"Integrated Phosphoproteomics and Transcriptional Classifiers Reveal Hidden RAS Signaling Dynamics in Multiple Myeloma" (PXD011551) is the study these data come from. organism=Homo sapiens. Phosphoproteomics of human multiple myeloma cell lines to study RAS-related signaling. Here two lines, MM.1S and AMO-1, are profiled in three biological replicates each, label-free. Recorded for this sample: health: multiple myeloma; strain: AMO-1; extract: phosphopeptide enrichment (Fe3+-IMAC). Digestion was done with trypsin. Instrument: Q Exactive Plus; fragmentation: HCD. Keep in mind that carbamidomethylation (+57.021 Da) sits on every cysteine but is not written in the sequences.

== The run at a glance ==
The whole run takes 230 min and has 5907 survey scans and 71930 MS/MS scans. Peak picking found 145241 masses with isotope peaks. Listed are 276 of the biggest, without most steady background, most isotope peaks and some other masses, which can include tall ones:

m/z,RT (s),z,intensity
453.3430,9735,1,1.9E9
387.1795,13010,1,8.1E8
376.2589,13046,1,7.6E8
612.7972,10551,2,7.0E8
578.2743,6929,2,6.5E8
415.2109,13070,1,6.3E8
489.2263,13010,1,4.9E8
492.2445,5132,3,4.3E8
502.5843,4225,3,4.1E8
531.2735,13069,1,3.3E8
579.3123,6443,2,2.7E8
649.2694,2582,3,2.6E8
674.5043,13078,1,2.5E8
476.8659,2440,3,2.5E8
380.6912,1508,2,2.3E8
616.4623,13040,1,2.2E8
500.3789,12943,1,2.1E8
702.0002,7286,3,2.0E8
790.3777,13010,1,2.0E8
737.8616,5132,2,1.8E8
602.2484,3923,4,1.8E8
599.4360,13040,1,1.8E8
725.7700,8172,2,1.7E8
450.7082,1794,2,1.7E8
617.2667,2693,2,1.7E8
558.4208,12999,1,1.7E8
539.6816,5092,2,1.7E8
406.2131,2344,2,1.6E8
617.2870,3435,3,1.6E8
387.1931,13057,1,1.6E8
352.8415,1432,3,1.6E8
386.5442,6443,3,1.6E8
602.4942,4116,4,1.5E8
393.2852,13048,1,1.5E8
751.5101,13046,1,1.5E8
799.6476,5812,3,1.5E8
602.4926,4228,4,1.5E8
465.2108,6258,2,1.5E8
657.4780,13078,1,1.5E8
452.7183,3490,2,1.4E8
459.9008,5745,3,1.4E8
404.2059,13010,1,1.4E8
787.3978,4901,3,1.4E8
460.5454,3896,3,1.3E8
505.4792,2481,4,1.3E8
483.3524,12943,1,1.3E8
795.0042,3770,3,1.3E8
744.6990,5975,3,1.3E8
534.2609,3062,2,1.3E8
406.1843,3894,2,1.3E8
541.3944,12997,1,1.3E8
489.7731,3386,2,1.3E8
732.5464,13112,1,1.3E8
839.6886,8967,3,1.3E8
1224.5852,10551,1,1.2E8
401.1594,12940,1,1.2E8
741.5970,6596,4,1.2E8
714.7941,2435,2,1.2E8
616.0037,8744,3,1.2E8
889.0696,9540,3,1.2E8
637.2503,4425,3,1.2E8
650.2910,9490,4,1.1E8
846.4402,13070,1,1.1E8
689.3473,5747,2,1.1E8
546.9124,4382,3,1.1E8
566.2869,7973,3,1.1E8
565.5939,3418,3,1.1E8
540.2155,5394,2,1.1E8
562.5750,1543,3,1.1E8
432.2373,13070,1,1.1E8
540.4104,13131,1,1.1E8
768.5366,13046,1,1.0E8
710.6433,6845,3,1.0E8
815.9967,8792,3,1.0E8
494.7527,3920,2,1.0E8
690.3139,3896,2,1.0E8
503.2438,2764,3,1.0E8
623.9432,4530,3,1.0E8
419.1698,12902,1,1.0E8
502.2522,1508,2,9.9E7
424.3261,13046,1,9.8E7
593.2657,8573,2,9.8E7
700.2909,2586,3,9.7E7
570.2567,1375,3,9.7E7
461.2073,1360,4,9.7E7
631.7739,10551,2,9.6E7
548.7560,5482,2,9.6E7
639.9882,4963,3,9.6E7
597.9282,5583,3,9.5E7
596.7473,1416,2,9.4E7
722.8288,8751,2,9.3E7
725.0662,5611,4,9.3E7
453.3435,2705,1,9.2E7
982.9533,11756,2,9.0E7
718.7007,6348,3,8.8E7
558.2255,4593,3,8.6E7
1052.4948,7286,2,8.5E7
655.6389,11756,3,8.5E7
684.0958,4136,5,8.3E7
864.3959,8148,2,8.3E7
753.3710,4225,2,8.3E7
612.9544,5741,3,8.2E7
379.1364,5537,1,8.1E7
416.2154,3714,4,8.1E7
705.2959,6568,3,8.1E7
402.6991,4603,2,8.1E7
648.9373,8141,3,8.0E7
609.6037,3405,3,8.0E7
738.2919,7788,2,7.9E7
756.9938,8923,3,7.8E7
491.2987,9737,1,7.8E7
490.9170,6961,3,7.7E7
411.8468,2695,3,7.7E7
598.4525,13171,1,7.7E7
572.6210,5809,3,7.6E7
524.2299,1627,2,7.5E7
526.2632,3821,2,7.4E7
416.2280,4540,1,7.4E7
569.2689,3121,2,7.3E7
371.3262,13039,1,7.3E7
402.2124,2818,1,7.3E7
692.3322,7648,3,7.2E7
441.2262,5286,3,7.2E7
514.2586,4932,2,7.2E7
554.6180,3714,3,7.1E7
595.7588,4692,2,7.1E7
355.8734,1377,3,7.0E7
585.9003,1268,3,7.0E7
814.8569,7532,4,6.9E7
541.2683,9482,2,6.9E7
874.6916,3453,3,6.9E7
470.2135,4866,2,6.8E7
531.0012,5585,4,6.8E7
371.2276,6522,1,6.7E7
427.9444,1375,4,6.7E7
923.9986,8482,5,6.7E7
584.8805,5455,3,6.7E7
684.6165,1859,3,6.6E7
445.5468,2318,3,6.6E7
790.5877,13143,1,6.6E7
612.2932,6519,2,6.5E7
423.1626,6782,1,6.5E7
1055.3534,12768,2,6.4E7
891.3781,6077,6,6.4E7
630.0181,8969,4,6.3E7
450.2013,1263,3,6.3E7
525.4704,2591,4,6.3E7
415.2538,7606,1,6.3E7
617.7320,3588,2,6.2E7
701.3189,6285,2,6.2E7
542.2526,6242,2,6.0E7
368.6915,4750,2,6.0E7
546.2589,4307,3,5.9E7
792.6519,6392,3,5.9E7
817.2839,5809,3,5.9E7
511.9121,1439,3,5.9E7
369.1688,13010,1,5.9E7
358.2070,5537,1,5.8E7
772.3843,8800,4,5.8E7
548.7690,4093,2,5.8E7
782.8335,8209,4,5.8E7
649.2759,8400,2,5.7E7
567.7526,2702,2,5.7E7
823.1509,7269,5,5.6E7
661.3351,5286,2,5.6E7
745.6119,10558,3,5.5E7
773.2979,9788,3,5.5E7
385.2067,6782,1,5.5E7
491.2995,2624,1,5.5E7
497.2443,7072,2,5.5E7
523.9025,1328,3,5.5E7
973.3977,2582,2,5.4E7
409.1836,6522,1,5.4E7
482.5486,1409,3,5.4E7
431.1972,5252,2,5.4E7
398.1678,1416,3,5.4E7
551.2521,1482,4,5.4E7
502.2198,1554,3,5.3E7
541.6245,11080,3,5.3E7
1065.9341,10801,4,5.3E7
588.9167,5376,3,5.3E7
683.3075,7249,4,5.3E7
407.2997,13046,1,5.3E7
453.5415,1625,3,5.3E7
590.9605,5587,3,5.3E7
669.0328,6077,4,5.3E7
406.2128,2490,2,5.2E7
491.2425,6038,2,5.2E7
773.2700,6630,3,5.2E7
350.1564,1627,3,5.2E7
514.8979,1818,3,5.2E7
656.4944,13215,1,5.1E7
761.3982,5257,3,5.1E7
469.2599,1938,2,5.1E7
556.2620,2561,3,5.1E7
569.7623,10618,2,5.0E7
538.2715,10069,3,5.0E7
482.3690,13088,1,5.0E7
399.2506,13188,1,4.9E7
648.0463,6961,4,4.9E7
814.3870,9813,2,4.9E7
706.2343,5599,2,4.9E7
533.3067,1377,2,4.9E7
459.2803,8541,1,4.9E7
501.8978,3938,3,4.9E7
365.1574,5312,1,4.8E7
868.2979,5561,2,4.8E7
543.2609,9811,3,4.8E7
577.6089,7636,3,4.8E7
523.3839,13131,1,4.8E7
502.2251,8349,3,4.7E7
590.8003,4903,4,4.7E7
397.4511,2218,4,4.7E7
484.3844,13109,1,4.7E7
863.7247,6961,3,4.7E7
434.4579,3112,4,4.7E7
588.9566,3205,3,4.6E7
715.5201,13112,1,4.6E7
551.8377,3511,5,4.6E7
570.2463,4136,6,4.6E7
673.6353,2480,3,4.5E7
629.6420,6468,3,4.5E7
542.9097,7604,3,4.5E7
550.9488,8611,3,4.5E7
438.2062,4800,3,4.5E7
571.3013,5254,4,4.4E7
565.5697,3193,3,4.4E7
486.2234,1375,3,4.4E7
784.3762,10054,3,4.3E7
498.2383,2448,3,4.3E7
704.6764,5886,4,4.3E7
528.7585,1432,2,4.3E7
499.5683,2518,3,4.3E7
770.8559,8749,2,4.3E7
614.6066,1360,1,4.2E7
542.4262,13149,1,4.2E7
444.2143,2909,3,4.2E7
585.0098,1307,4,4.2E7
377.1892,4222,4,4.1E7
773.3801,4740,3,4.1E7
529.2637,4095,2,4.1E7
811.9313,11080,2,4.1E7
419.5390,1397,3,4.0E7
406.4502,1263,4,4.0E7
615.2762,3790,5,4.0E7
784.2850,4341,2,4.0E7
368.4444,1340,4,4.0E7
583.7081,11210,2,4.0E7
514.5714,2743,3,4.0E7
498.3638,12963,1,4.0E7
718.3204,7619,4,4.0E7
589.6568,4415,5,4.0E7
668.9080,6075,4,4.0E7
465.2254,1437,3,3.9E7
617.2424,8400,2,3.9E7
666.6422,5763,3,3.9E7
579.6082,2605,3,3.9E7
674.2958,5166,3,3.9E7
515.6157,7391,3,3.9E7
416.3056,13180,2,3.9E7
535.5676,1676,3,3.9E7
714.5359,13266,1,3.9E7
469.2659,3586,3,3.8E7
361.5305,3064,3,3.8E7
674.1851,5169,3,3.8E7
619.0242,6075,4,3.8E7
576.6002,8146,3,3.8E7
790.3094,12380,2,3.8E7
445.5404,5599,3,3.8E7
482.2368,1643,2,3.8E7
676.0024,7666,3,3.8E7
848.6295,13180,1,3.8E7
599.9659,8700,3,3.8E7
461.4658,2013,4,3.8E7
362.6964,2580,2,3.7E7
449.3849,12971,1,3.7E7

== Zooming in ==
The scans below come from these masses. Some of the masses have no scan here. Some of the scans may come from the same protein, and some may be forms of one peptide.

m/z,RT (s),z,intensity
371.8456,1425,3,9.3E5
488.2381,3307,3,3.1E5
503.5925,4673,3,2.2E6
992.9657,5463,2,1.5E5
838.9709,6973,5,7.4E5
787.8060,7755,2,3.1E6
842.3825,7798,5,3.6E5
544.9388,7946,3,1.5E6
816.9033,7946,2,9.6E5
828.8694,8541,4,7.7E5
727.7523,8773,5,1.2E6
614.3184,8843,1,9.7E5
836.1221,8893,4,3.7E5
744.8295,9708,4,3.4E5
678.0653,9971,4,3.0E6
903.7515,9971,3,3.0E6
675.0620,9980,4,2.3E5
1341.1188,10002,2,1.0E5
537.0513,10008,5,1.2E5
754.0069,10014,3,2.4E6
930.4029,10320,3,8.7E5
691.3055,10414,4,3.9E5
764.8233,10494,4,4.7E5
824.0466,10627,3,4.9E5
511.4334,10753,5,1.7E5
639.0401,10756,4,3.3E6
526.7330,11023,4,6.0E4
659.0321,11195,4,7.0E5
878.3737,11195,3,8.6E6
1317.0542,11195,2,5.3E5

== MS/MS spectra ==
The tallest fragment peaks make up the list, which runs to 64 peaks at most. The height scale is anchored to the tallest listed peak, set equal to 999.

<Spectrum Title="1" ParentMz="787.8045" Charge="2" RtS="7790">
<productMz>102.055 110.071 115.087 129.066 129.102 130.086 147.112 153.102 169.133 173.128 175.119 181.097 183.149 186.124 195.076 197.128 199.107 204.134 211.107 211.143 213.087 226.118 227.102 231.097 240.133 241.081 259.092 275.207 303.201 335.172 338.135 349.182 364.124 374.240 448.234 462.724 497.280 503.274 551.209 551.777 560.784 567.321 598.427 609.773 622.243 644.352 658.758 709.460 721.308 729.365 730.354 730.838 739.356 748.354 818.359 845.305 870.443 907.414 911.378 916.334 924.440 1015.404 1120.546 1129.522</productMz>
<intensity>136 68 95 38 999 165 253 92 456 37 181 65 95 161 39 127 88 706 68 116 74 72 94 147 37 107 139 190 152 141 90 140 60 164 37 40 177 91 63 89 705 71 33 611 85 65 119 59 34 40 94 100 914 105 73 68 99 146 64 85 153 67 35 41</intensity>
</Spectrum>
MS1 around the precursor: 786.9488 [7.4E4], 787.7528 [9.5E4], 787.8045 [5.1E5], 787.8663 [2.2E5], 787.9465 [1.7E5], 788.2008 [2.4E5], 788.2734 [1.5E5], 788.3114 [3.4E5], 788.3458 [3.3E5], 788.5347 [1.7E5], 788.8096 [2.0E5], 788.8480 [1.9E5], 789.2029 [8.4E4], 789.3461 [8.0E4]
Proposed peptide: EEPVS[+79.9663]S[+79.9663]GPEEAVGK
Estimated probability: 99%
Next best: none
Ions assigned:
129.102  y1-H2O
204.134  y2
609.773  y12-H3PO4++
147.112  y1
130.086  y1-NH3
374.240  y4
186.124  y2-H2O
303.201  y3
231.097  a2
259.092  b2
102.055  a1
658.758  y12++
241.081  b2-H2O
503.274  y5
338.135  b3-H2O
845.305  b8-H3PO4
364.124  internal PVS[+79.9663]
729.365  y7

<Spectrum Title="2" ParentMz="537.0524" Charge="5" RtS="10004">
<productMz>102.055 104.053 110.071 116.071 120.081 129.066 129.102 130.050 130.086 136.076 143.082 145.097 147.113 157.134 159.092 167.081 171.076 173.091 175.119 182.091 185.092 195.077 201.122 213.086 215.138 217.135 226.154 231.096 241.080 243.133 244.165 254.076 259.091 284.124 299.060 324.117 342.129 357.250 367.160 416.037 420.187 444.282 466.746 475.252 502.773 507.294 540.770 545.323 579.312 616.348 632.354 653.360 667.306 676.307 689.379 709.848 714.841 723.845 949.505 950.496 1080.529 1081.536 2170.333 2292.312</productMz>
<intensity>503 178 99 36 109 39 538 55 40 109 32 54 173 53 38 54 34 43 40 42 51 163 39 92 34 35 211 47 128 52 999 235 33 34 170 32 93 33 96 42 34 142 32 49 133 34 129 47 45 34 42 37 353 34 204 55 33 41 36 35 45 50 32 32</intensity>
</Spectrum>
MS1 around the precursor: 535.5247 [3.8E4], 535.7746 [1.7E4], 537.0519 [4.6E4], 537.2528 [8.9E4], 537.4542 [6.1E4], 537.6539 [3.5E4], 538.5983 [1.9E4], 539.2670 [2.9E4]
Proposed peptide: KSFSKEELMS[+79.9663]SDLEETAGSTSIPK
Estimated probability: 35%
Next best: KSFSKEELMSS[+79.9663]DLEETAGSTSIPK, probability 30%; KSFSKEELMSSDLEET[+79.9663]AGSTSIPK, probability 20%
The site of the modification is ambiguous.
Ions assigned for the first candidate:
244.165  y2
129.102  y1-H2O
102.055  immonium E
226.154  y2-H2O
689.379  y7
104.053  immonium M
147.113  y1
444.282  y4
540.770  b9++
120.081  immonium F
1081.536  b9 isotope
475.252  b8++
545.323  y5
1080.529  b9
632.354  y6
130.086  y1-NH3
949.505  b8
676.307  b12-H3PO4++
357.250  y3
466.746  b8-NH3++

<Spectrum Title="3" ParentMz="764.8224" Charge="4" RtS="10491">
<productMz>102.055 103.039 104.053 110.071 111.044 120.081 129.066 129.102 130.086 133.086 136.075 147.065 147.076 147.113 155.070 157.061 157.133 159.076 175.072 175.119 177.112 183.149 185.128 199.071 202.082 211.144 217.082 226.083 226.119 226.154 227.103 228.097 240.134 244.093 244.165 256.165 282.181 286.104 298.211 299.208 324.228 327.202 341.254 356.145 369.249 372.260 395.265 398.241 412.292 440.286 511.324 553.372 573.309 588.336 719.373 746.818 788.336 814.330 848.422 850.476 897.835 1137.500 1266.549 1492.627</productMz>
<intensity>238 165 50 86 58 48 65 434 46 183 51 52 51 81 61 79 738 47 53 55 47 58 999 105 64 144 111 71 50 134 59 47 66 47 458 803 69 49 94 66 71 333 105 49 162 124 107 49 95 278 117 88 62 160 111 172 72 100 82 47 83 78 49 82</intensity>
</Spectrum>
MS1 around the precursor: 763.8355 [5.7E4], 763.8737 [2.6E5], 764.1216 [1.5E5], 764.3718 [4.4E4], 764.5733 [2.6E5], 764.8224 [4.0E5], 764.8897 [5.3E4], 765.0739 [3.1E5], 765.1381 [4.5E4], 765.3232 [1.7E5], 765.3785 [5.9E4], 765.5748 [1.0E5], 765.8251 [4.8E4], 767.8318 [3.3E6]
Proposed peptide: LAALALASSENS[+79.9663]SST[+79.9663]PEECEEMSEKPK selected as M+1
Estimated probability: 20%
Next best: LAALALAS[+79.9663]SENSSST[+79.9663]PEECEEMSEKPK selected as M+1, probability 20%; LAALALASS[+79.9663]ENSSST[+79.9663]PEECEEMSEKPK selected as M+1, probability 15%; LAALALASSENSSS[+79.9663]T[+79.9663]PEECEEMSEKPK selected as M+1, probability 15%
The site of the modification is ambiguous.
Ions assigned for the first candidate:
185.128  b2
256.165  b3
157.133  a2
244.165  y2
129.102  y1-H2O
327.202  internal AALA
440.286  b5
102.055  immonium E
746.818  y12++
369.249  b4
588.336  y5
226.154  y2-H2O
372.260  y3
719.373  y6
217.082  internal SE
199.071  internal SE-H2O
341.254  a4
412.292  a5
298.211  internal LAL
553.372  b6
848.422  y7
1492.627  y12
147.113  y1
157.061  internal SS-H2O
1137.500  y9
788.336  y13-H3PO4++
226.083  internal EN-H2O
227.103  internal PE
175.072  internal SS
147.076  internal SS-CO
104.053  immonium M
356.145  internal PEE
159.076  internal AS
244.093  internal EN
130.086  y1-NH3

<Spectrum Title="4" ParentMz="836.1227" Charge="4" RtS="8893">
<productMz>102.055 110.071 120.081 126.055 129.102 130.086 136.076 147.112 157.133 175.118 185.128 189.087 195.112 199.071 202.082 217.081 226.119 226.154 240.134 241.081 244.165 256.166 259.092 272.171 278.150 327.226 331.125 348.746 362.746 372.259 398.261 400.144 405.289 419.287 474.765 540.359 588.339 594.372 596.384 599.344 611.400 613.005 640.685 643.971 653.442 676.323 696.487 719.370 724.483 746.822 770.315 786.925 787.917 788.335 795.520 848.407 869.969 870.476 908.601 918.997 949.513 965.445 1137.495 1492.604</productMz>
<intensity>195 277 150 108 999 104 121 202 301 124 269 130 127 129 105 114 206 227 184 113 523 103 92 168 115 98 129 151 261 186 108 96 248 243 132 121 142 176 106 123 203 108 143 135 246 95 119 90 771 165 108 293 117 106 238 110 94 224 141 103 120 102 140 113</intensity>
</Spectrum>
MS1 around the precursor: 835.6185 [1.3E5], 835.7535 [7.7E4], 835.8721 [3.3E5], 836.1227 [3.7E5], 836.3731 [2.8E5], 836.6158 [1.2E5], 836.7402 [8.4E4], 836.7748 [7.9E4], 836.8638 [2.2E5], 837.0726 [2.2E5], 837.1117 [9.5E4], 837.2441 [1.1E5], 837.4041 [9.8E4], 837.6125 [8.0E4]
Proposed peptide: KRLAALALASSENSSS[+79.9663]T[+79.9663]PEECEEMSEKPK selected as M+2
Estimated probability: 25%
Next best: KRLAALALASSENS[+79.9663]SST[+79.9663]PEECEEMSEKPK selected as M+2, probability 20%; KRLAALALASSENSS[+79.9663]ST[+79.9663]PEECEEMSEKPK selected as M+2, probability 15%; KRLAALALASS[+79.9663]ENSSST[+79.9663]PEECEEMSEKPK selected as M+2, probability 15%
The site of the modification is ambiguous.
Ions assigned for the first candidate:
129.102  y1-H2O
724.483  b7
244.165  y2
362.746  b7++
653.442  b6
419.287  b8++
226.154  y2-H2O
147.112  y1
102.055  immonium E
372.259  y3
746.822  y12++
588.339  y5
908.601  b9
1137.495  y9
331.125  internal SEN
540.359  b5
696.487  a7
1492.604  y12
848.407  y7
788.335  b21+++
130.086  y1-NH3
256.166  internal LAA
327.226  b6++
719.370  y6

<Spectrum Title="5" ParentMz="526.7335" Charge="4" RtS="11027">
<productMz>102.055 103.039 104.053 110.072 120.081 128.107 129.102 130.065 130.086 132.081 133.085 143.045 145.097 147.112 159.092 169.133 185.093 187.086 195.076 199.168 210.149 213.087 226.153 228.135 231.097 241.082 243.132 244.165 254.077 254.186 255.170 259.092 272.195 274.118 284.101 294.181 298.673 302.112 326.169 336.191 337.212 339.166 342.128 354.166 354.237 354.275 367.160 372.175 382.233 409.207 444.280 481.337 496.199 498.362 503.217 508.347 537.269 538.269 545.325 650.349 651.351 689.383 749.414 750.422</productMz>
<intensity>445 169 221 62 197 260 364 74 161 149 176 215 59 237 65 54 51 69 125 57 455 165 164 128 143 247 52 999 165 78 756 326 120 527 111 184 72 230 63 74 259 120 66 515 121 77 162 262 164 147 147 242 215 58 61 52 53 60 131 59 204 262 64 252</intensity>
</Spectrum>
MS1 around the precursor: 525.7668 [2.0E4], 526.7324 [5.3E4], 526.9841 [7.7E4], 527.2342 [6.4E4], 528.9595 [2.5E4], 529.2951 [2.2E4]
Proposed peptide: EELMSS[+79.9663]DLEETAGSTSIPK
Estimated probability: 40%
Next best: EELMSSDLEET[+79.9663]AGSTSIPK, probability 25%; EELMS[+79.9663]SDLEETAGSTSIPK, probability 20%
The site of the modification is ambiguous.
Ions assigned for the first candidate:
244.165  y2
354.166  b3-H2O
102.055  a1
129.102  y1-H2O
259.092  b2
372.175  b3
689.383  y7
241.082  b2-H2O
147.112  y1
104.053  immonium M
226.153  y2-H2O
130.086  y1-NH3
444.280  y4
231.097  a2
545.325  y5
336.191  y7-H2O++
503.217  b4

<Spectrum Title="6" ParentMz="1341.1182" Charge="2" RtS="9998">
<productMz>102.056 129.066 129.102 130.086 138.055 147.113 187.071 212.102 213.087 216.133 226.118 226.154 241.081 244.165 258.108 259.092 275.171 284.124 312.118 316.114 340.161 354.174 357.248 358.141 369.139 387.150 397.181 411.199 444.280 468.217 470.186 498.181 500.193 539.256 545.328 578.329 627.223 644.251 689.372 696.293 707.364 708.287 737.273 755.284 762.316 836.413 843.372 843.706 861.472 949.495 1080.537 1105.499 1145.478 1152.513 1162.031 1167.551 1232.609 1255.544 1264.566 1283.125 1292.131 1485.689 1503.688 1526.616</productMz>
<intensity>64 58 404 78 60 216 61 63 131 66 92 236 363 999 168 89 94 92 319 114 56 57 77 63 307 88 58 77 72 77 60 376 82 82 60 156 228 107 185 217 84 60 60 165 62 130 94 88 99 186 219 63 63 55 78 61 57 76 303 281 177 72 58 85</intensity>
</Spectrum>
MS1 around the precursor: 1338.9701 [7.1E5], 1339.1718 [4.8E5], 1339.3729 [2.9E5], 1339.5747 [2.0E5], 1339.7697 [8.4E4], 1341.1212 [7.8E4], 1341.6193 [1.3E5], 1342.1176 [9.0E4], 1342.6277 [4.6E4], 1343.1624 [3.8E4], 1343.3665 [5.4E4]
Proposed peptide: KSFSKEELMSS[+79.9663]DLEETAGSTSIPK
Estimated probability: 80%
Next best: KSFSKEELMS[+79.9663]SDLEETAGSTSIPK, probability 15%
The site of the modification is ambiguous.
Ions assigned for the first candidate:
244.165  y2
129.102  y1-H2O
226.154  y2-H2O
1080.537  b9
147.113  y1
949.495  b8
1292.131  precursor-H3PO4++
578.329  b5
836.413  b7
861.472  y9
707.364  b6
130.086  y1-NH3
357.248  y3
444.280  y4
216.133  b2
102.056  immonium E
545.328  y5

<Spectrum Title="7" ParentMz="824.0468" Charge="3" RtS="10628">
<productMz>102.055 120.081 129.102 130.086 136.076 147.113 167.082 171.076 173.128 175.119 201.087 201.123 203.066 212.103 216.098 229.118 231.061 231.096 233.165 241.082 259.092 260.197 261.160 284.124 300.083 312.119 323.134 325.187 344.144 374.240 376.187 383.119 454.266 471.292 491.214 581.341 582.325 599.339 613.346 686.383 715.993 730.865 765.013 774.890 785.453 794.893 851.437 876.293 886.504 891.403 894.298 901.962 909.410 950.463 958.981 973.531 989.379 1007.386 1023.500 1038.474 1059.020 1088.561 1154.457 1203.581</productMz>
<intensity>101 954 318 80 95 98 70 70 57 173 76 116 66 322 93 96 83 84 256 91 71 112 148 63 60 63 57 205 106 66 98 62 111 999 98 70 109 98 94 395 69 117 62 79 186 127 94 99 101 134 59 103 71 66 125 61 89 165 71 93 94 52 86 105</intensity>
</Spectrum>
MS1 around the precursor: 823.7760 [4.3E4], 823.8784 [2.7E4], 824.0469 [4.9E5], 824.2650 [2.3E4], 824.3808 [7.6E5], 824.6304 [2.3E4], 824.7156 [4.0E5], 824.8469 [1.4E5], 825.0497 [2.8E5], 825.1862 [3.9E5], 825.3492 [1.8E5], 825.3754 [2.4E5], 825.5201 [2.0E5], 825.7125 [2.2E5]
Proposed peptide: KYSS[+79.9663]CSTIFLDDSTVSQPNLK
Estimated probability: 35%
Next best: KYS[+79.9663]SCSTIFLDDSTVSQPNLK, probability 30%; KY[+79.9663]SSCSTIFLDDSTVSQPNLK, probability 20%; KYSSCS[+79.9663]TIFLDDSTVSQPNLK, probability 15%
The site of the modification is ambiguous.
Ions assigned for the first candidate:
471.292  y4
120.081  immonium F
686.383  y6
212.103  internal PN
129.102  y1-H2O
233.165  internal IF-CO
325.187  internal PNL
785.453  y7
1007.386  b8
261.160  internal IF
201.123  internal TV
260.197  y2
454.266  y4-NH3
582.325  y5-NH3
344.144  internal LDD
1203.581  y11
886.504  y8
876.293  b7-H2O
491.214  internal FLDD
147.113  y1
376.187  internal FLD
229.118  internal LD
136.076  immonium Y
216.098  internal SQ
989.379  b8-H2O
1154.457  b9
231.061  internal DD
130.086  y1-NH3
909.410  b8-H3PO4
374.240  y3
203.066  internal DS
973.531  y9
894.298  b7
173.128  internal TV-CO
1088.561  y10

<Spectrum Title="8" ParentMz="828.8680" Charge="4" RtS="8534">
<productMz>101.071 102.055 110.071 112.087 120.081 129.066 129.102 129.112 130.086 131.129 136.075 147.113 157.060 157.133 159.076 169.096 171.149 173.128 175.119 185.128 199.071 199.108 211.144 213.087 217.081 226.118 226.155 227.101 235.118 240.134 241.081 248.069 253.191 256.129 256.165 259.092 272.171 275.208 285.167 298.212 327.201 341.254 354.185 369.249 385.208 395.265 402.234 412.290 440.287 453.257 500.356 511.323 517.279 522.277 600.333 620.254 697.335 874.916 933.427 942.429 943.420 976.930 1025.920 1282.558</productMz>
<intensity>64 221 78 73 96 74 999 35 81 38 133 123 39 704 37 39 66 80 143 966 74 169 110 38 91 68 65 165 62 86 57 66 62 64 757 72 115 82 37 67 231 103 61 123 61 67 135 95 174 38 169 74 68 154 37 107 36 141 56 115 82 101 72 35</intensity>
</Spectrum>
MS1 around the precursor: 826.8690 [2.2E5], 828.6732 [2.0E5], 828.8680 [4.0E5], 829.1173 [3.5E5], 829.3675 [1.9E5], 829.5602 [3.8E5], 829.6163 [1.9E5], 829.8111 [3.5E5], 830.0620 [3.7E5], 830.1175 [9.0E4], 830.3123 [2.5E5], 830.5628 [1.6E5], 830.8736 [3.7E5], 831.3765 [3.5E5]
Proposed peptide: LAALALAS[+79.9663]SENSSST[+79.9663]PEECEEMSEKPKKK selected as M+1
Estimated probability: 10%
Next best: LAALALASSENS[+79.9663]SST[+79.9663]PEECEEMSEKPKKK selected as M+1, probability 10%; LAALALASS[+79.9663]ENSSST[+79.9663]PEECEEMSEKPKKK selected as M+1, probability 10%; LAALALASSENSS[+79.9663]ST[+79.9663]PEECEEMSEKPKKK selected as M+1, probability 10%
The site of the modification is ambiguous.
Ions assigned for the first candidate:
129.102  y1-H2O
185.128  b2
256.165  b3
157.133  a2
327.201  internal AALA
102.055  immonium E
440.287  b5
500.356  y4
874.916  y14++
147.113  y1
369.249  b4
341.254  a4
412.290  a5
275.208  y2
130.086  y1-NH3
298.212  internal LAL

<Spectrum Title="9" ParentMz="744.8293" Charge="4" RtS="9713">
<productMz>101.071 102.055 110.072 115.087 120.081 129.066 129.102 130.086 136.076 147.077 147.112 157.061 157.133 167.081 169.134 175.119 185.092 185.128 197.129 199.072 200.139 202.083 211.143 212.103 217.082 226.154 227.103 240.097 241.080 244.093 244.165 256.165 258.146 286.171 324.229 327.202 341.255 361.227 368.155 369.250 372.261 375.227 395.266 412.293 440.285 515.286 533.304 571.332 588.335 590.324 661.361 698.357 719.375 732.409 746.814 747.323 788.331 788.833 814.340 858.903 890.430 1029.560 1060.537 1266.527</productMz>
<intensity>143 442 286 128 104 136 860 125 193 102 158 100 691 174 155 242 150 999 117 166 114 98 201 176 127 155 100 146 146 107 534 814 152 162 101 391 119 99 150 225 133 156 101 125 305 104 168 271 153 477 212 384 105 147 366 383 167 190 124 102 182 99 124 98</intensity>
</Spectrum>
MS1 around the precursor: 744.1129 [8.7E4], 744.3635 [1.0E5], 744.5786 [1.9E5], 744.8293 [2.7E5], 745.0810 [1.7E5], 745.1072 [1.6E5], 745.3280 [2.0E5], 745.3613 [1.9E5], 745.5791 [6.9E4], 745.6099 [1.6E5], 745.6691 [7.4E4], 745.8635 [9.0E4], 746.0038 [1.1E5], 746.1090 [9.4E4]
Proposed peptide: LAALALASSENSSST[+79.9663]PEECEEMSEKPK selected as M+1
Estimated probability: 55%
Next best: LAALALAS[+79.9663]SENSSSTPEECEEMSEKPK selected as M+1, probability 10%; LAALALASS[+79.9663]ENSSSTPEECEEMSEKPK selected as M+1, probability 5%; LAALALASSENS[+79.9663]SSTPEECEEMSEKPK selected as M+1, probability 5%
The site of the modification is ambiguous.
Ions assigned for the first candidate:
185.128  b2
129.102  y1-H2O
256.165  b3
157.133  a2
244.165  y2
102.055  immonium E
327.202  internal AALA
747.323  y12++ isotope
746.814  y12++
440.285  b5
369.250  b4
788.833  y13-H3PO4++ isotope
788.331  y13-H3PO4++
147.112  y1
226.154  y2-H2O
588.335  y5
372.261  y3
130.086  y1-NH3
412.293  a5
341.255  a4
719.375  y6
1266.527  y10

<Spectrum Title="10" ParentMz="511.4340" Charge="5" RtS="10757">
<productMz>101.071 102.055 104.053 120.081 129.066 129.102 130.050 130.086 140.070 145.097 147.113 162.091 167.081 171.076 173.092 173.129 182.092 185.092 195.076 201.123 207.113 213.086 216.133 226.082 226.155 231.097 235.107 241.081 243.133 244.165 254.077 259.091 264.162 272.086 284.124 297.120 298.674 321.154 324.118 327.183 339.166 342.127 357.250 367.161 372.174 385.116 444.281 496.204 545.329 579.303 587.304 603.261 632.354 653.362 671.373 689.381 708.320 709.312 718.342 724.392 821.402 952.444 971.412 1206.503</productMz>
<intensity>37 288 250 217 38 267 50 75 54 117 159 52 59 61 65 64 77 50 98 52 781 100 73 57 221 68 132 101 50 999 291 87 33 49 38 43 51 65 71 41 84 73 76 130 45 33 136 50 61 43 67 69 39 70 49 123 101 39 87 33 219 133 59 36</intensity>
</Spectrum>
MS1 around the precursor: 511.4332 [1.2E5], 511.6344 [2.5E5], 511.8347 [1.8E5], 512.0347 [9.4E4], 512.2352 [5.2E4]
Proposed peptide: SFSKEELMSSDLEET[+79.9663]AGSTSIPK
Estimated probability: 40%
Next best: SFSKEELMSS[+79.9663]DLEETAGSTSIPK, probability 35%; SFSKEELMS[+79.9663]SDLEETAGSTSIPK, probability 25%
The site of the modification is ambiguous.
Ions assigned for the first candidate:
244.165  y2
207.113  a2
102.055  immonium E
129.102  y1-H2O
104.053  immonium M
226.155  y2-H2O
821.402  b7
120.081  immonium F
147.113  y1
444.281  y4
952.444  b8
235.107  b2
689.381  y7
708.320  b6
241.081  internal EE-H2O
259.091  internal EE
357.250  y3
130.086  y1-NH3
216.133  internal SK
231.097  internal EE-CO
173.129  internal SI-CO
545.329  y5
201.123  internal SI
243.133  internal EL
671.373  y7-H2O
372.174  internal EEL
632.354  y6
129.066  internal AG
101.071  internal AG-CO
264.162  y5-H2O++

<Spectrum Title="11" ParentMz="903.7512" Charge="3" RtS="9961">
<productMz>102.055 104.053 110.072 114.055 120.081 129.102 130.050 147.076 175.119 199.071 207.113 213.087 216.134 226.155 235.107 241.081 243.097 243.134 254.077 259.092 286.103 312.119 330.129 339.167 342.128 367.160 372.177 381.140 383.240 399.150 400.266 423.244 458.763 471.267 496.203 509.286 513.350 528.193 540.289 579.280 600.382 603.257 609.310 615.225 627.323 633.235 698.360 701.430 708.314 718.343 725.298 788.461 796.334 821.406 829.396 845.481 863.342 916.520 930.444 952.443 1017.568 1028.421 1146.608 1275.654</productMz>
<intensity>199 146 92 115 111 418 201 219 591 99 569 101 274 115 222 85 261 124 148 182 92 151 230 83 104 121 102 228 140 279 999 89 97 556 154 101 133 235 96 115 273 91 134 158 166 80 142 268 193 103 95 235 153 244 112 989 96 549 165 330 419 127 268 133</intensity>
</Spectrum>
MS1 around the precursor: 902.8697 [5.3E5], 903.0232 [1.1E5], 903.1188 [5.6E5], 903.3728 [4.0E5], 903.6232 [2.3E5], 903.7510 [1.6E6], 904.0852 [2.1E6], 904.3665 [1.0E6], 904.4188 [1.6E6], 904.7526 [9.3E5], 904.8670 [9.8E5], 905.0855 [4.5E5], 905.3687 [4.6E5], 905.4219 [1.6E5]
Proposed peptide: SFSKEELMSS[+79.9663]DLEETAGSTSIPKR
Estimated probability: 55%
Next best: SFSKEELMS[+79.9663]SDLEETAGSTSIPKR, probability 40%
The site of the modification is ambiguous.
Ions assigned for the first candidate:
400.266  y3
845.481  y8
175.119  y1
207.113  a2
916.520  y9
1017.568  y10
952.443  b8
216.134  internal SK
600.382  y5
1146.608  y11
701.430  y6
821.406  b7
788.461  y7
235.107  b2
102.055  immonium E
708.314  b6
259.092  internal EE
104.053  immonium M
383.240  y3-NH3
1275.654  y12
513.350  y4
243.134  internal EL
226.155  internal PK
579.280  b5
120.081  immonium F
372.177  internal EEL
509.286  y10++
458.763  y9++
423.244  y8++
241.081  internal EE-H2O

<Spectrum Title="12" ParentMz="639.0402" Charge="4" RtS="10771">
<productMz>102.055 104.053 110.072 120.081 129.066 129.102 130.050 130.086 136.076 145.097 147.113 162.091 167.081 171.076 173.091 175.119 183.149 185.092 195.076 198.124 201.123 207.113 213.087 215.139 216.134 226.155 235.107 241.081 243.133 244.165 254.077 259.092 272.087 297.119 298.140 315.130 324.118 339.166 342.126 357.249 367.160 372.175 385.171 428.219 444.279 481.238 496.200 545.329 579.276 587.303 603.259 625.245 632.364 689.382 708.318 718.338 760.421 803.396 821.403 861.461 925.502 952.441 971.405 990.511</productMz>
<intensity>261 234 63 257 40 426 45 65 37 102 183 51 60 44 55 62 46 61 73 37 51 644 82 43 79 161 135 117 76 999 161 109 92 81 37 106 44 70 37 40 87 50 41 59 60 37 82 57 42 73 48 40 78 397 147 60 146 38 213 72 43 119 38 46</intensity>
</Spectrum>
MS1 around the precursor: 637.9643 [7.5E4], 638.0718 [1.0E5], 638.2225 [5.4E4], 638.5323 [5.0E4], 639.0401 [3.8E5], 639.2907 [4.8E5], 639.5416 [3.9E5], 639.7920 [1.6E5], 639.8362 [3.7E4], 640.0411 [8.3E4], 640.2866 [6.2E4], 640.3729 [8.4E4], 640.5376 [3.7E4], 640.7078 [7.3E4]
Proposed peptide: SFSKEELMSS[+79.9663]DLEETAGSTSIPK
Estimated probability: 50%
Next best: SFSKEELMS[+79.9663]SDLEETAGSTSIPK, probability 50%
The site of the modification is ambiguous.
Ions assigned for the first candidate:
244.165  y2
207.113  a2
129.102  y1-H2O
689.382  y7
102.055  immonium E
120.081  immonium F
104.053  immonium M
821.403  b7
147.113  y1
226.155  y2-H2O
708.318  b6
760.421  y8
235.107  b2
952.441  b8
241.081  internal EE-H2O
259.092  internal EE
145.097  internal TA-CO
216.134  internal SK
632.364  y6
243.133  internal EL
861.461  y9
130.086  y1-NH3
444.279  y4
545.329  y5
173.091  internal TA
201.123  internal SI
372.175  internal EEL
990.511  y10
215.139  internal EL-CO
579.276  b5
129.066  internal AG
357.249  y3
803.396  b7-H2O
198.124  internal SK-H2O

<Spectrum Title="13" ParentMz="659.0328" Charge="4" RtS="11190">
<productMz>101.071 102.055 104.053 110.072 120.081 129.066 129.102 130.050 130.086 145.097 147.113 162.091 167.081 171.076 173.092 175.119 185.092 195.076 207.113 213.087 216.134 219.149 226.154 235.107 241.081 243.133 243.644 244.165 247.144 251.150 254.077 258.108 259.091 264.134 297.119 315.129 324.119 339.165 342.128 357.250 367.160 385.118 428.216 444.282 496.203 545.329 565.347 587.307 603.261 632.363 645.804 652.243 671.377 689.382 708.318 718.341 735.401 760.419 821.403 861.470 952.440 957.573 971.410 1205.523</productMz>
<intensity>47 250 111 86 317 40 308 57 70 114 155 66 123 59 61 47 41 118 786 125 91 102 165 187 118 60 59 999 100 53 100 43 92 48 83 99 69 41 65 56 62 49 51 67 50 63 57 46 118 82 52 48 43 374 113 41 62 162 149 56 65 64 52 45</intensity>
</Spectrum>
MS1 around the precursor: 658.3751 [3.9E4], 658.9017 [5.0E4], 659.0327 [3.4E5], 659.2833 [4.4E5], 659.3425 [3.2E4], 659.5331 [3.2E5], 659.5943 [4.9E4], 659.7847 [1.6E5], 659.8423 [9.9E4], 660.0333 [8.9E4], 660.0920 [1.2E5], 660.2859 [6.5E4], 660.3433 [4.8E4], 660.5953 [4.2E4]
Proposed peptide: SFSKEELMS[+79.9663]S[+79.9663]DLEETAGSTSIPK
Estimated probability: 98%
Next best: none
Ions assigned:
244.165  y2
207.113  a2
689.382  y7
120.081  immonium F
129.102  y1-H2O
102.055  immonium E
235.107  b2
226.154  y2-H2O
760.419  y8
147.113  y1
821.403  b7
241.081  internal EE-H2O
145.097  internal TA-CO
708.318  b6
104.053  immonium M
259.091  internal EE
216.134  internal SK
632.363  y6
130.086  y1-NH3
444.282  y4
952.440  b8
545.329  y5
173.092  internal TA
243.133  internal EL
357.250  y3
861.470  y9
652.243  b11-H3PO4++
101.071  internal AG-CO
671.377  y7-H2O
129.066  internal AG

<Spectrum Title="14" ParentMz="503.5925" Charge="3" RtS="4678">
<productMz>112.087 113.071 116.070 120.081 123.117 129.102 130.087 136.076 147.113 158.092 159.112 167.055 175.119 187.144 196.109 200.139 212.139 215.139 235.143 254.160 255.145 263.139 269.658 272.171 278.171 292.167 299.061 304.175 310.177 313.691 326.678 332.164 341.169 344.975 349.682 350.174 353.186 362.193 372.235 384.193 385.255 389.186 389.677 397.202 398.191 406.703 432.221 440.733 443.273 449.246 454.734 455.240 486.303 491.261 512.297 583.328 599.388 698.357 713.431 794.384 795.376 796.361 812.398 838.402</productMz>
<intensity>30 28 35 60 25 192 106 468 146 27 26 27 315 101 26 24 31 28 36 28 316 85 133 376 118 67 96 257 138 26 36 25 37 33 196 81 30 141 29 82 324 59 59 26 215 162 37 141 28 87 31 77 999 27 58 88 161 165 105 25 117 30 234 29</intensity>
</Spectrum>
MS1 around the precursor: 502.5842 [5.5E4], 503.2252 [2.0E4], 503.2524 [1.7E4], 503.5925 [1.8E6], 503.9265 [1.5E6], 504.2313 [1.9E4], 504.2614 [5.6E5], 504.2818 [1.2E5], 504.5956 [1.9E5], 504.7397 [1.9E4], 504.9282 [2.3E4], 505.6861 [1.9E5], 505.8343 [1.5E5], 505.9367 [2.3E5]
Proposed peptide: KRSAS[+79.9663]ADNLTLPR
Estimated probability: 98%
Next best: none
Ions assigned:
486.303  y4
272.171  y2
385.255  y3
255.145  y2-NH3
175.119  y1
812.398  b8-H3PO4
349.682  b7-H3PO4++
698.357  b7-H3PO4
406.703  b8-H3PO4++
599.388  y5
713.431  y6
187.144  internal LT-CO
583.328  b6-H3PO4
292.167  b6-H3PO4++
512.297  b5-H3PO4
235.143  y4-NH3++
112.087  immonium R-NH3
372.235  b3
254.160  y2-H2O
443.273  b4
215.139  internal LT
158.092  y1-NH3

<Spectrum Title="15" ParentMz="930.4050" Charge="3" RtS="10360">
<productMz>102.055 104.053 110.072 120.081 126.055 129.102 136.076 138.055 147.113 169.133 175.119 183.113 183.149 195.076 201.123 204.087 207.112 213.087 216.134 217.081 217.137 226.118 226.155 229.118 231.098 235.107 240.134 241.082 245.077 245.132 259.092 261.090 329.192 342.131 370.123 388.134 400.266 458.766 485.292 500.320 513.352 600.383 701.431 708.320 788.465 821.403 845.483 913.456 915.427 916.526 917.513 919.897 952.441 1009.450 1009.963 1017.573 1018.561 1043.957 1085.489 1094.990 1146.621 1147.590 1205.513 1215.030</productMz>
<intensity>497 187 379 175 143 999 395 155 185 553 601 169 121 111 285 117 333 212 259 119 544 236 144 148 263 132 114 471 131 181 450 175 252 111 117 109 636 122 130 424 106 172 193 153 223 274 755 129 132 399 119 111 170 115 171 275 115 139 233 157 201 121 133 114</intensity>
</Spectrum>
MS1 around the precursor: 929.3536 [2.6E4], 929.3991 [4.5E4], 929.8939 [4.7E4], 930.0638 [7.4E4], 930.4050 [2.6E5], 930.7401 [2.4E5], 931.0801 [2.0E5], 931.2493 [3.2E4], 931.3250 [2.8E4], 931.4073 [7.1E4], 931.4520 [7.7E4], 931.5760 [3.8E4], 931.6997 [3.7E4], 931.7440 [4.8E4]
Compared with scan 13, this peptide measures about 156.09 Da heavier. The peaks in common include scan 13's b2, b6, b7 and b8. Moved by the same mass: that scan's y2 to 400.266 (y3 here), y3 to 513.352 (y4 here), y4 to 600.383 (y5 here), y5 to 701.431 (y6 here), y6 to 788.465 (y7 here).
Proposed peptide: SFSKEELMS[+79.9663]S[+79.9663]DLEETAGSTSIPKR
Estimated probability: 99%
Next best: none
Ions assigned:
845.483  y8
400.266  y3
175.119  y1
102.055  immonium E
916.526  y9
207.112  a2
1017.573  y10
821.403  b7
788.465  y7
1146.621  y11
701.431  y6
104.053  immonium M
120.081  immonium F
600.383  y5
952.441  b8
708.320  b6
235.107  b2
458.766  y9++
513.352  y4

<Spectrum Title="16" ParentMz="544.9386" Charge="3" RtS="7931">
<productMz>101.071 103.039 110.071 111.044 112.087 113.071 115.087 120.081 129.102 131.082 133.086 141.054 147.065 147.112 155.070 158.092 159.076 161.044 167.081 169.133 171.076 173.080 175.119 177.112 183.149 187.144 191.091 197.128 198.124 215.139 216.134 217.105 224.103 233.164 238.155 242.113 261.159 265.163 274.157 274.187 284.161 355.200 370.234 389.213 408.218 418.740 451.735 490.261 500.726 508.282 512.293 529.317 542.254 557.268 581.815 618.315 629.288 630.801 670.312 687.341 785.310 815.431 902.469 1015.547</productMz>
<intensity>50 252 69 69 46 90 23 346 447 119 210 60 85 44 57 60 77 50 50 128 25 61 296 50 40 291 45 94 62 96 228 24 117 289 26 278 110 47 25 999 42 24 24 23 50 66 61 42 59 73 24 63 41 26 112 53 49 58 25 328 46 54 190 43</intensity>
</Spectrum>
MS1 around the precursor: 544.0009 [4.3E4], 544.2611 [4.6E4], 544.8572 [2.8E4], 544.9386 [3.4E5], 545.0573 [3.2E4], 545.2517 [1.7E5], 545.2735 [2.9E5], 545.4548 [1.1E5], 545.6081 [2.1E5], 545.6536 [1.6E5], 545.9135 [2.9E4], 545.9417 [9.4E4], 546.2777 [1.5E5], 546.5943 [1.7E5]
Proposed peptide: ASTIFLSKS[+79.9663]QTDVR
Estimated probability: 98%
Next best: none
Ions assigned:
274.187  y2
120.081  immonium F
687.341  y11++
175.119  y1
187.144  internal TI-CO
233.164  internal IF-CO
242.113  b3-H2O
216.134  internal SK
902.469  y8-H3PO4
131.082  a2
581.815  y10-H3PO4++
261.159  internal IF
215.139  internal TI
197.128  internal TI-H2O
159.076  b2
508.282  y9-H3PO4++
198.124  internal SK-H2O
451.735  y8-H3PO4++
158.092  y1-NH3
500.726  y8++
630.801  y10++
815.431  y7-H3PO4
618.315  y5
408.218  y7-H3PO4++
101.071  immonium Q
785.310  y6
112.087  immonium R-NH3
1015.547  y9-H3PO4
490.261  y4
557.268  y9++
355.200  b4-H2O
389.213  y3

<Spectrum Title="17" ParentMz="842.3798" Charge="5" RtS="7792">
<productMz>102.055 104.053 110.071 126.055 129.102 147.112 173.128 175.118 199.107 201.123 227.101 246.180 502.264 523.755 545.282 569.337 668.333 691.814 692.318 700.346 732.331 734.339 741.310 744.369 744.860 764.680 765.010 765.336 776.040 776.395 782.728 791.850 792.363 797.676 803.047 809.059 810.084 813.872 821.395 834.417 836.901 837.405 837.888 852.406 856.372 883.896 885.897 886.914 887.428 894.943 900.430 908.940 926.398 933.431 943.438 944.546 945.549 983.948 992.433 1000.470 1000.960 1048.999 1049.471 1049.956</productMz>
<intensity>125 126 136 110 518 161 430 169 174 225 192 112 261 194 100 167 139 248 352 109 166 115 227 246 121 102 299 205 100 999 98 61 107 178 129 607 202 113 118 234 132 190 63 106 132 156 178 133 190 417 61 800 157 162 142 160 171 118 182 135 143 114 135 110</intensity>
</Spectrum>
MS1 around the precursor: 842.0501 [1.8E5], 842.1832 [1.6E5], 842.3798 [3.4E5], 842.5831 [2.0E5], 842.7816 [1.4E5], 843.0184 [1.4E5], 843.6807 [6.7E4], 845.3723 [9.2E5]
Proposed peptide: none found

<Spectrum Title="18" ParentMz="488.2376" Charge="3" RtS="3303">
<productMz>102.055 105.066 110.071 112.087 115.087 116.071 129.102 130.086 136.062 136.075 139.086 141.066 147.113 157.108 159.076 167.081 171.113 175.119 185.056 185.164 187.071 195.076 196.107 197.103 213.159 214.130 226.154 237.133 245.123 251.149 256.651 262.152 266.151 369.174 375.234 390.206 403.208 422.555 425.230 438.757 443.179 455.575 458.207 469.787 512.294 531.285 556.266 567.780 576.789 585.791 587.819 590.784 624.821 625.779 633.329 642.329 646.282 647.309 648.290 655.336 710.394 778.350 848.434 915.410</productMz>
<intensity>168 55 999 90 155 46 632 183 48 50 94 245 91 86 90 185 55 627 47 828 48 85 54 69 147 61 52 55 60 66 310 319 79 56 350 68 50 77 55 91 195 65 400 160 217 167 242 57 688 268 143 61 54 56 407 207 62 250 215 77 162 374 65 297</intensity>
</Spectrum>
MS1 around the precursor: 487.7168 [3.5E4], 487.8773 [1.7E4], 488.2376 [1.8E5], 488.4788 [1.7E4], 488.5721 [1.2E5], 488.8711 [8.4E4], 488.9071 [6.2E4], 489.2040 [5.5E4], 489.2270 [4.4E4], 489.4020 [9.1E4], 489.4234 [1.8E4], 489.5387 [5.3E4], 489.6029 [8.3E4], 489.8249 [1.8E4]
Proposed peptide: VIGRCS[+79.9663]PTHISR
Estimated probability: 99%
Next best: none
Ions assigned:
110.071  immonium H
185.164  a2
576.789  y10-H3PO4++
175.119  y1
633.329  y11-H3PO4++
375.234  y3
262.152  y2
256.651  y4++
512.294  y4
710.394  y6
213.159  b2
112.087  immonium R-NH3
157.108  y1-H2O
655.336  b6-H3PO4
251.149  internal HI
455.575  precursor-H3PO4+++
214.130  internal GR
245.123  y2-NH3
625.779  y10++
171.113  internal IG

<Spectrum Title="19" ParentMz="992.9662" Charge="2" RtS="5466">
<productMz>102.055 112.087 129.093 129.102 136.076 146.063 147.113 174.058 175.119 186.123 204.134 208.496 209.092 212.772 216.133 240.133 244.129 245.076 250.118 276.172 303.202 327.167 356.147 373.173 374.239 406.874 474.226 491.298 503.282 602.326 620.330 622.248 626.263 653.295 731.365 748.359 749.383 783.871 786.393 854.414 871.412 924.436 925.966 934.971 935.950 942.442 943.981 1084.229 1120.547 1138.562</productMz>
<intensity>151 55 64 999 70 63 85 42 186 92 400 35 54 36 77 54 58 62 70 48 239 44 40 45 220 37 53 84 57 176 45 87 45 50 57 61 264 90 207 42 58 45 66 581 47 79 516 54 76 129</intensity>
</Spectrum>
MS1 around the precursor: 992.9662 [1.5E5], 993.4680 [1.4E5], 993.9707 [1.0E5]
Compared with scan 1, the neutral mass is about 410.32 Da heavier. The peaks in common include scan 1's y1, y2, y3, y4 and y5.
Proposed peptide: KFSKEEPVSS[+79.9663]GPEEAVGK
Estimated probability: 60%
Next best: KFSKEEPVS[+79.9663]SGPEEAVGK, probability 35%
The site of the modification is ambiguous.
Ions assigned for the first candidate:
129.102  y1-H2O
943.981  precursor-H3PO4++
204.134  y2
749.383  b6
303.202  y3
374.239  y4
786.393  y8
602.326  b5-H2O
102.055  immonium E
1138.562  y12-H3PO4
186.123  y2-H2O
147.113  y1
491.298  b4
216.133  internal SK
503.282  y5
731.365  b6-H2O
276.172  b2
356.147  internal EEP

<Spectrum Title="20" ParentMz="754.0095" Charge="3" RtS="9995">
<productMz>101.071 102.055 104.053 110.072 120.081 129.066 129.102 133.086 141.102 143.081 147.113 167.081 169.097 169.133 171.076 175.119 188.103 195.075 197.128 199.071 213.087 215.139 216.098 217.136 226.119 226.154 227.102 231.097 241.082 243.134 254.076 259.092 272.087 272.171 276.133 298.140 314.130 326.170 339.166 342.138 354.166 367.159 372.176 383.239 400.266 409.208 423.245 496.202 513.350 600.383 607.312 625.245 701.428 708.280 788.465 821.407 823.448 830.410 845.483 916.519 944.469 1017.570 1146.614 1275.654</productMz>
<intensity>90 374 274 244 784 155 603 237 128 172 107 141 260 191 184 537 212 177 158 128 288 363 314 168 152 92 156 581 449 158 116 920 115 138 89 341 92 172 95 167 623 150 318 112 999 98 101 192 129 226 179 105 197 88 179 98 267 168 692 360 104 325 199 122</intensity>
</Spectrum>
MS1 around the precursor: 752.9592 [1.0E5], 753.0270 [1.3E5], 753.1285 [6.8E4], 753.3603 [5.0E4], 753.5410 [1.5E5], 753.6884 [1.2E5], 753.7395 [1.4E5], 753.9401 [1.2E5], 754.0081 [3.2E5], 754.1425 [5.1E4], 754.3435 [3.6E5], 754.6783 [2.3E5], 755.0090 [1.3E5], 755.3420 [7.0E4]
Compared with scan 15, the neutral mass is about 529.19 Da lighter. The peaks in common include scan 15's y4, y5, y6, y7, y8, y9, y10 and y11.
Proposed peptide: EELMS[+79.9663]SDLEETAGSTSIPKR
Estimated probability: 50%
Next best: EELMSS[+79.9663]DLEETAGSTSIPKR, probability 50%
The site of the modification is ambiguous.
Ions assigned for the first candidate:
400.266  y3
259.092  b2
845.483  y8
354.166  b3-H2O
231.097  a2
175.119  y1
241.082  b2-H2O
102.055  a1
215.139  internal EL-CO
916.519  y9
1017.570  y10
372.176  b3
216.098  internal AGS
104.053  immonium M
600.383  y5
1146.614  y11
701.428  y6
788.465  y7
830.410  y16-H3PO4++
243.134  internal EL
129.066  internal AG
513.350  y4
1275.654  y12
383.239  y3-NH3
423.245  y8++
226.154  internal PK
101.071  internal AG-CO

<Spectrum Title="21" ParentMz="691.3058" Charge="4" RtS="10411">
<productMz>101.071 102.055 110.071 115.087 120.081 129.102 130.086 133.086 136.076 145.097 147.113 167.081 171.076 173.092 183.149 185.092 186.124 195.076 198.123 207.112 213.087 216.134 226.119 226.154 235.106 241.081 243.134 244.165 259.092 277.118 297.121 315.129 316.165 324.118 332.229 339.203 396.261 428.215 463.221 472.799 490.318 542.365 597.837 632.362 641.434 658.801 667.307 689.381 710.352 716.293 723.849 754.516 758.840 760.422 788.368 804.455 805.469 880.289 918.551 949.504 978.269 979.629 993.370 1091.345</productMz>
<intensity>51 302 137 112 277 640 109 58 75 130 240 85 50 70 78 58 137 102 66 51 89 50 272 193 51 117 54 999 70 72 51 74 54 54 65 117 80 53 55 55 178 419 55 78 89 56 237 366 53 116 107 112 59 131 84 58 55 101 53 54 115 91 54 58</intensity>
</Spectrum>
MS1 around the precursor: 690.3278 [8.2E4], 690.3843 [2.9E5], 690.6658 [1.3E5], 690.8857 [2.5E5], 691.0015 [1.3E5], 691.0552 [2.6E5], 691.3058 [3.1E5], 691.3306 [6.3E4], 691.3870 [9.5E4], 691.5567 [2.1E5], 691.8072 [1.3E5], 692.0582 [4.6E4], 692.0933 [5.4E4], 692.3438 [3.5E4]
Proposed peptide: KSFSKEELMS[+79.9663]S[+79.9663]DLEETAGSTSIPK selected as M+1
Estimated probability: 70%
Next best: KSFS[+79.9663]KEELMS[+79.9663]SDLEETAGSTSIPK selected as M+1, probability 10%
The site of the modification is ambiguous.
Ions assigned for the first candidate:
244.165  y2
129.102  y1-H2O
689.381  y7
102.055  immonium E
120.081  immonium F
147.113  y1
226.154  y2-H2O
760.422  y8
716.293  b12-H3PO4++
130.086  y1-NH3
632.362  y6
198.123  b2-H2O
949.504  b8
216.134  b2

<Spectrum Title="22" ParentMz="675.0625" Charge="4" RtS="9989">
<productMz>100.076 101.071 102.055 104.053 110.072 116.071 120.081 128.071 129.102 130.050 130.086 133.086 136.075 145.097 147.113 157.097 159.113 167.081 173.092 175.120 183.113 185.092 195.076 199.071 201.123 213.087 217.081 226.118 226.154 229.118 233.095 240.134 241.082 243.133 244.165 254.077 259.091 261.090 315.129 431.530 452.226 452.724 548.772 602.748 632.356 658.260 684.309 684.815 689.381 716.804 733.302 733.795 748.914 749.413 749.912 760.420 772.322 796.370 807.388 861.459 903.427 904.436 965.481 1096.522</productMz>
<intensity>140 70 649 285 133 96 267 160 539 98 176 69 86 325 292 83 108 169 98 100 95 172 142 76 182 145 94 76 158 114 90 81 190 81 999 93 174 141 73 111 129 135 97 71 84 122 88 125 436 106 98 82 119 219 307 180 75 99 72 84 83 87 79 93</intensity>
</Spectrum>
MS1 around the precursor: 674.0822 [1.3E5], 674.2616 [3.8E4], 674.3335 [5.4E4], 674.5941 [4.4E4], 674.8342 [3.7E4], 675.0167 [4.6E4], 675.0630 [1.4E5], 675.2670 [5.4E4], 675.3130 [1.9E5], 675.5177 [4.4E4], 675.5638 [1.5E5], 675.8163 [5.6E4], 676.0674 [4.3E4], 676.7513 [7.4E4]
Relative to scan 13, the neutral mass is about 64.12 Da heavier. Shared peaks include that scan's y1, y2, y6, y7, y8 and y9.
Proposed peptide: KSFSKEELM[+15.9949]S[+79.9663]SDLEETAGSTSIPK
Estimated probability: 50%
Next best: KSFSKEELM[+15.9949]SS[+79.9663]DLEETAGSTSIPK, probability 30%
The site of the modification is ambiguous.
Ions assigned for the first candidate:
244.165  y2
102.055  immonium E
129.102  y1-H2O
689.381  y7
147.113  y1
104.053  immonium M
120.081  immonium F
760.420  y8
130.086  y1-NH3
226.154  y2-H2O
684.815  b12-H3PO4++ isotope
733.302  b12++
548.772  b9++
1096.522  b9
684.309  b12-H3PO4++
632.356  y6
861.459  y9

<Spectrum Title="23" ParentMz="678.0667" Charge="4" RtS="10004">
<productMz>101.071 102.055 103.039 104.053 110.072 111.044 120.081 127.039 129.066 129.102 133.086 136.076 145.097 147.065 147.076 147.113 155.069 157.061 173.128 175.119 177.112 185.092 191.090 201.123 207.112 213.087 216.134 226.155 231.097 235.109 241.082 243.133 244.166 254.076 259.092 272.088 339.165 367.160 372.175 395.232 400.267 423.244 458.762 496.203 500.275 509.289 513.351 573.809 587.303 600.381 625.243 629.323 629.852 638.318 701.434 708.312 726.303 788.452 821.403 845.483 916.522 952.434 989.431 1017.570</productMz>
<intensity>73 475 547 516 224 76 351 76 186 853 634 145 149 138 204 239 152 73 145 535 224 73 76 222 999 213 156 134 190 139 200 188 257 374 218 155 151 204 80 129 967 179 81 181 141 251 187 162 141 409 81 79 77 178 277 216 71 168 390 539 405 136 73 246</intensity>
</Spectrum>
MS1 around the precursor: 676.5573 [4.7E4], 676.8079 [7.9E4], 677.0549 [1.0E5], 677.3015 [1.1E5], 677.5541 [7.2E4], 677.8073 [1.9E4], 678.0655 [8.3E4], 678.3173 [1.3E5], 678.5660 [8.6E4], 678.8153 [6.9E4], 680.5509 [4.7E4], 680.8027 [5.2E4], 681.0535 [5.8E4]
Relative to scan 15, the neutral mass is about 79.96 Da lighter. The peaks in common include that scan's y4, y5, y6, y7, y8, y9, y9++ and y10.
Proposed peptide: SFSKEELMSS[+79.9663]DLEETAGSTSIPKR
Estimated probability: 55%
Next best: SFSKEELMS[+79.9663]SDLEETAGSTSIPKR, probability 40%
The site of the modification is ambiguous.
Ions assigned for the first candidate:
207.112  a2
400.267  y3
845.483  y8
175.119  y1
104.053  immonium M
102.055  immonium E
600.381  y5
916.522  y9
821.403  b7
120.081  immonium F
701.434  y6
509.289  y10++
1017.570  y10
201.123  internal SI
259.092  internal EE
708.312  b6
213.087  internal ET-H2O
241.082  internal EE-H2O
231.097  internal ET
243.133  internal EL
513.351  y4
129.066  internal AG
423.244  y8++
788.452  y7
573.809  y11++
216.134  internal SK
173.128  internal SI-CO
500.275  y10-H2O++
235.109  b2
952.434  b8
226.155  internal PK
458.762  y9++
372.175  internal EEL
629.323  y12-H2O++
101.071  internal AG-CO

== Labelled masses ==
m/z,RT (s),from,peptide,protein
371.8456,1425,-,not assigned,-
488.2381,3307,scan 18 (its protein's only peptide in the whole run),VIGRCS[+79.9663]PTHISR,ATP11B (rests on one peptide)
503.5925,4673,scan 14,KRSAS[+79.9663]ADNLTLPR,CCNY
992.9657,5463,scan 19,KFSKEEPVSS[+79.9663]GPEEAVGK (site uncertain),NOP56
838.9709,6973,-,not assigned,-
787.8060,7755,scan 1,EEPVS[+79.9663]S[+79.9663]GPEEAVGK,NOP56
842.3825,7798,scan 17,not assigned,-
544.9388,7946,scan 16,ASTIFLSKS[+79.9663]QTDVR,CCNY (or a close relative)
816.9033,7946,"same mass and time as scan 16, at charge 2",ASTIFLSKS[+79.9663]QTDVR,CCNY (or a close relative)
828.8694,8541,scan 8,LAALALAS[+79.9663]SENSSST[+79.9663]PEECEEMSEKPKKK selected as M+1 (only a guess),"NOP56, if the peptide is right"
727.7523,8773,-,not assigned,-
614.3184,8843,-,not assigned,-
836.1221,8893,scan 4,KRLAALALASSENSSS[+79.9663]T[+79.9663]PEECEEMSEKPK selected as M+2 (only a guess),"NOP56, if the peptide is right"
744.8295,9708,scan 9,LAALALASSENSSST[+79.9663]PEECEEMSEKPK selected as M+1 (uncertain),"NOP56, if the peptide is right"
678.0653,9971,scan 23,SFSKEELMSS[+79.9663]DLEETAGSTSIPKR (site uncertain),NOP56
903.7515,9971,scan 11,SFSKEELMSS[+79.9663]DLEETAGSTSIPKR (site uncertain),NOP56
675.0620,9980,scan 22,KSFSKEELM[+15.9949]S[+79.9663]SDLEETAGSTSIPK (uncertain),"NOP56, if the peptide is right"
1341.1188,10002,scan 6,KSFSKEELMSS[+79.9663]DLEETAGSTSIPK (site uncertain),NOP56
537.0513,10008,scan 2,KSFSKEELMS[+79.9663]SDLEETAGSTSIPK (site uncertain),NOP56
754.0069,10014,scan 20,EELMS[+79.9663]SDLEETAGSTSIPKR (site uncertain),NOP56
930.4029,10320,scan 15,SFSKEELMS[+79.9663]S[+79.9663]DLEETAGSTSIPKR,NOP56
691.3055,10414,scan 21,KSFSKEELMS[+79.9663]S[+79.9663]DLEETAGSTSIPK selected as M+1 (uncertain),"NOP56, if the peptide is right"
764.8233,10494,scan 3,LAALALASSENS[+79.9663]SST[+79.9663]PEECEEMSEKPK selected as M+1 (only a guess),"NOP56, if the peptide is right"
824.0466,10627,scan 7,KYSS[+79.9663]CSTIFLDDSTVSQPNLK (site uncertain),CCNY
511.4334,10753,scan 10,SFSKEELMSSDLEET[+79.9663]AGSTSIPK (site uncertain),NOP56
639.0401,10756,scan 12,SFSKEELMSS[+79.9663]DLEETAGSTSIPK (site uncertain),NOP56
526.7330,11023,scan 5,EELMSS[+79.9663]DLEETAGSTSIPK (site uncertain),NOP56
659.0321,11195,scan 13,SFSKEELMS[+79.9663]S[+79.9663]DLEETAGSTSIPK,NOP56
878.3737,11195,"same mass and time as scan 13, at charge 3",SFSKEELMS[+79.9663]S[+79.9663]DLEETAGSTSIPK,NOP56
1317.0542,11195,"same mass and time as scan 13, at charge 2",SFSKEELMS[+79.9663]S[+79.9663]DLEETAGSTSIPK,NOP56

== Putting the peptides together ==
- Scans 1, 2, 5, 6, 10, 11, 12, 13, 15, 19, 20 and 23: 7 peptides of Nucleolar protein 56 (NOP56, O00567). These scans cover residues 510-534 and 561-578 of its 594 residues. Scans 3, 4, 8, 9, 21 and 22 may belong here too.
- Scans 7, 14 and 16: 3 peptides of Cyclin-Y (CCNY, Q8ND76). These scans cover residues 65-78, 97-117 and 322-334 of its 341 residues. 1 of the peptides could also come from a close relative.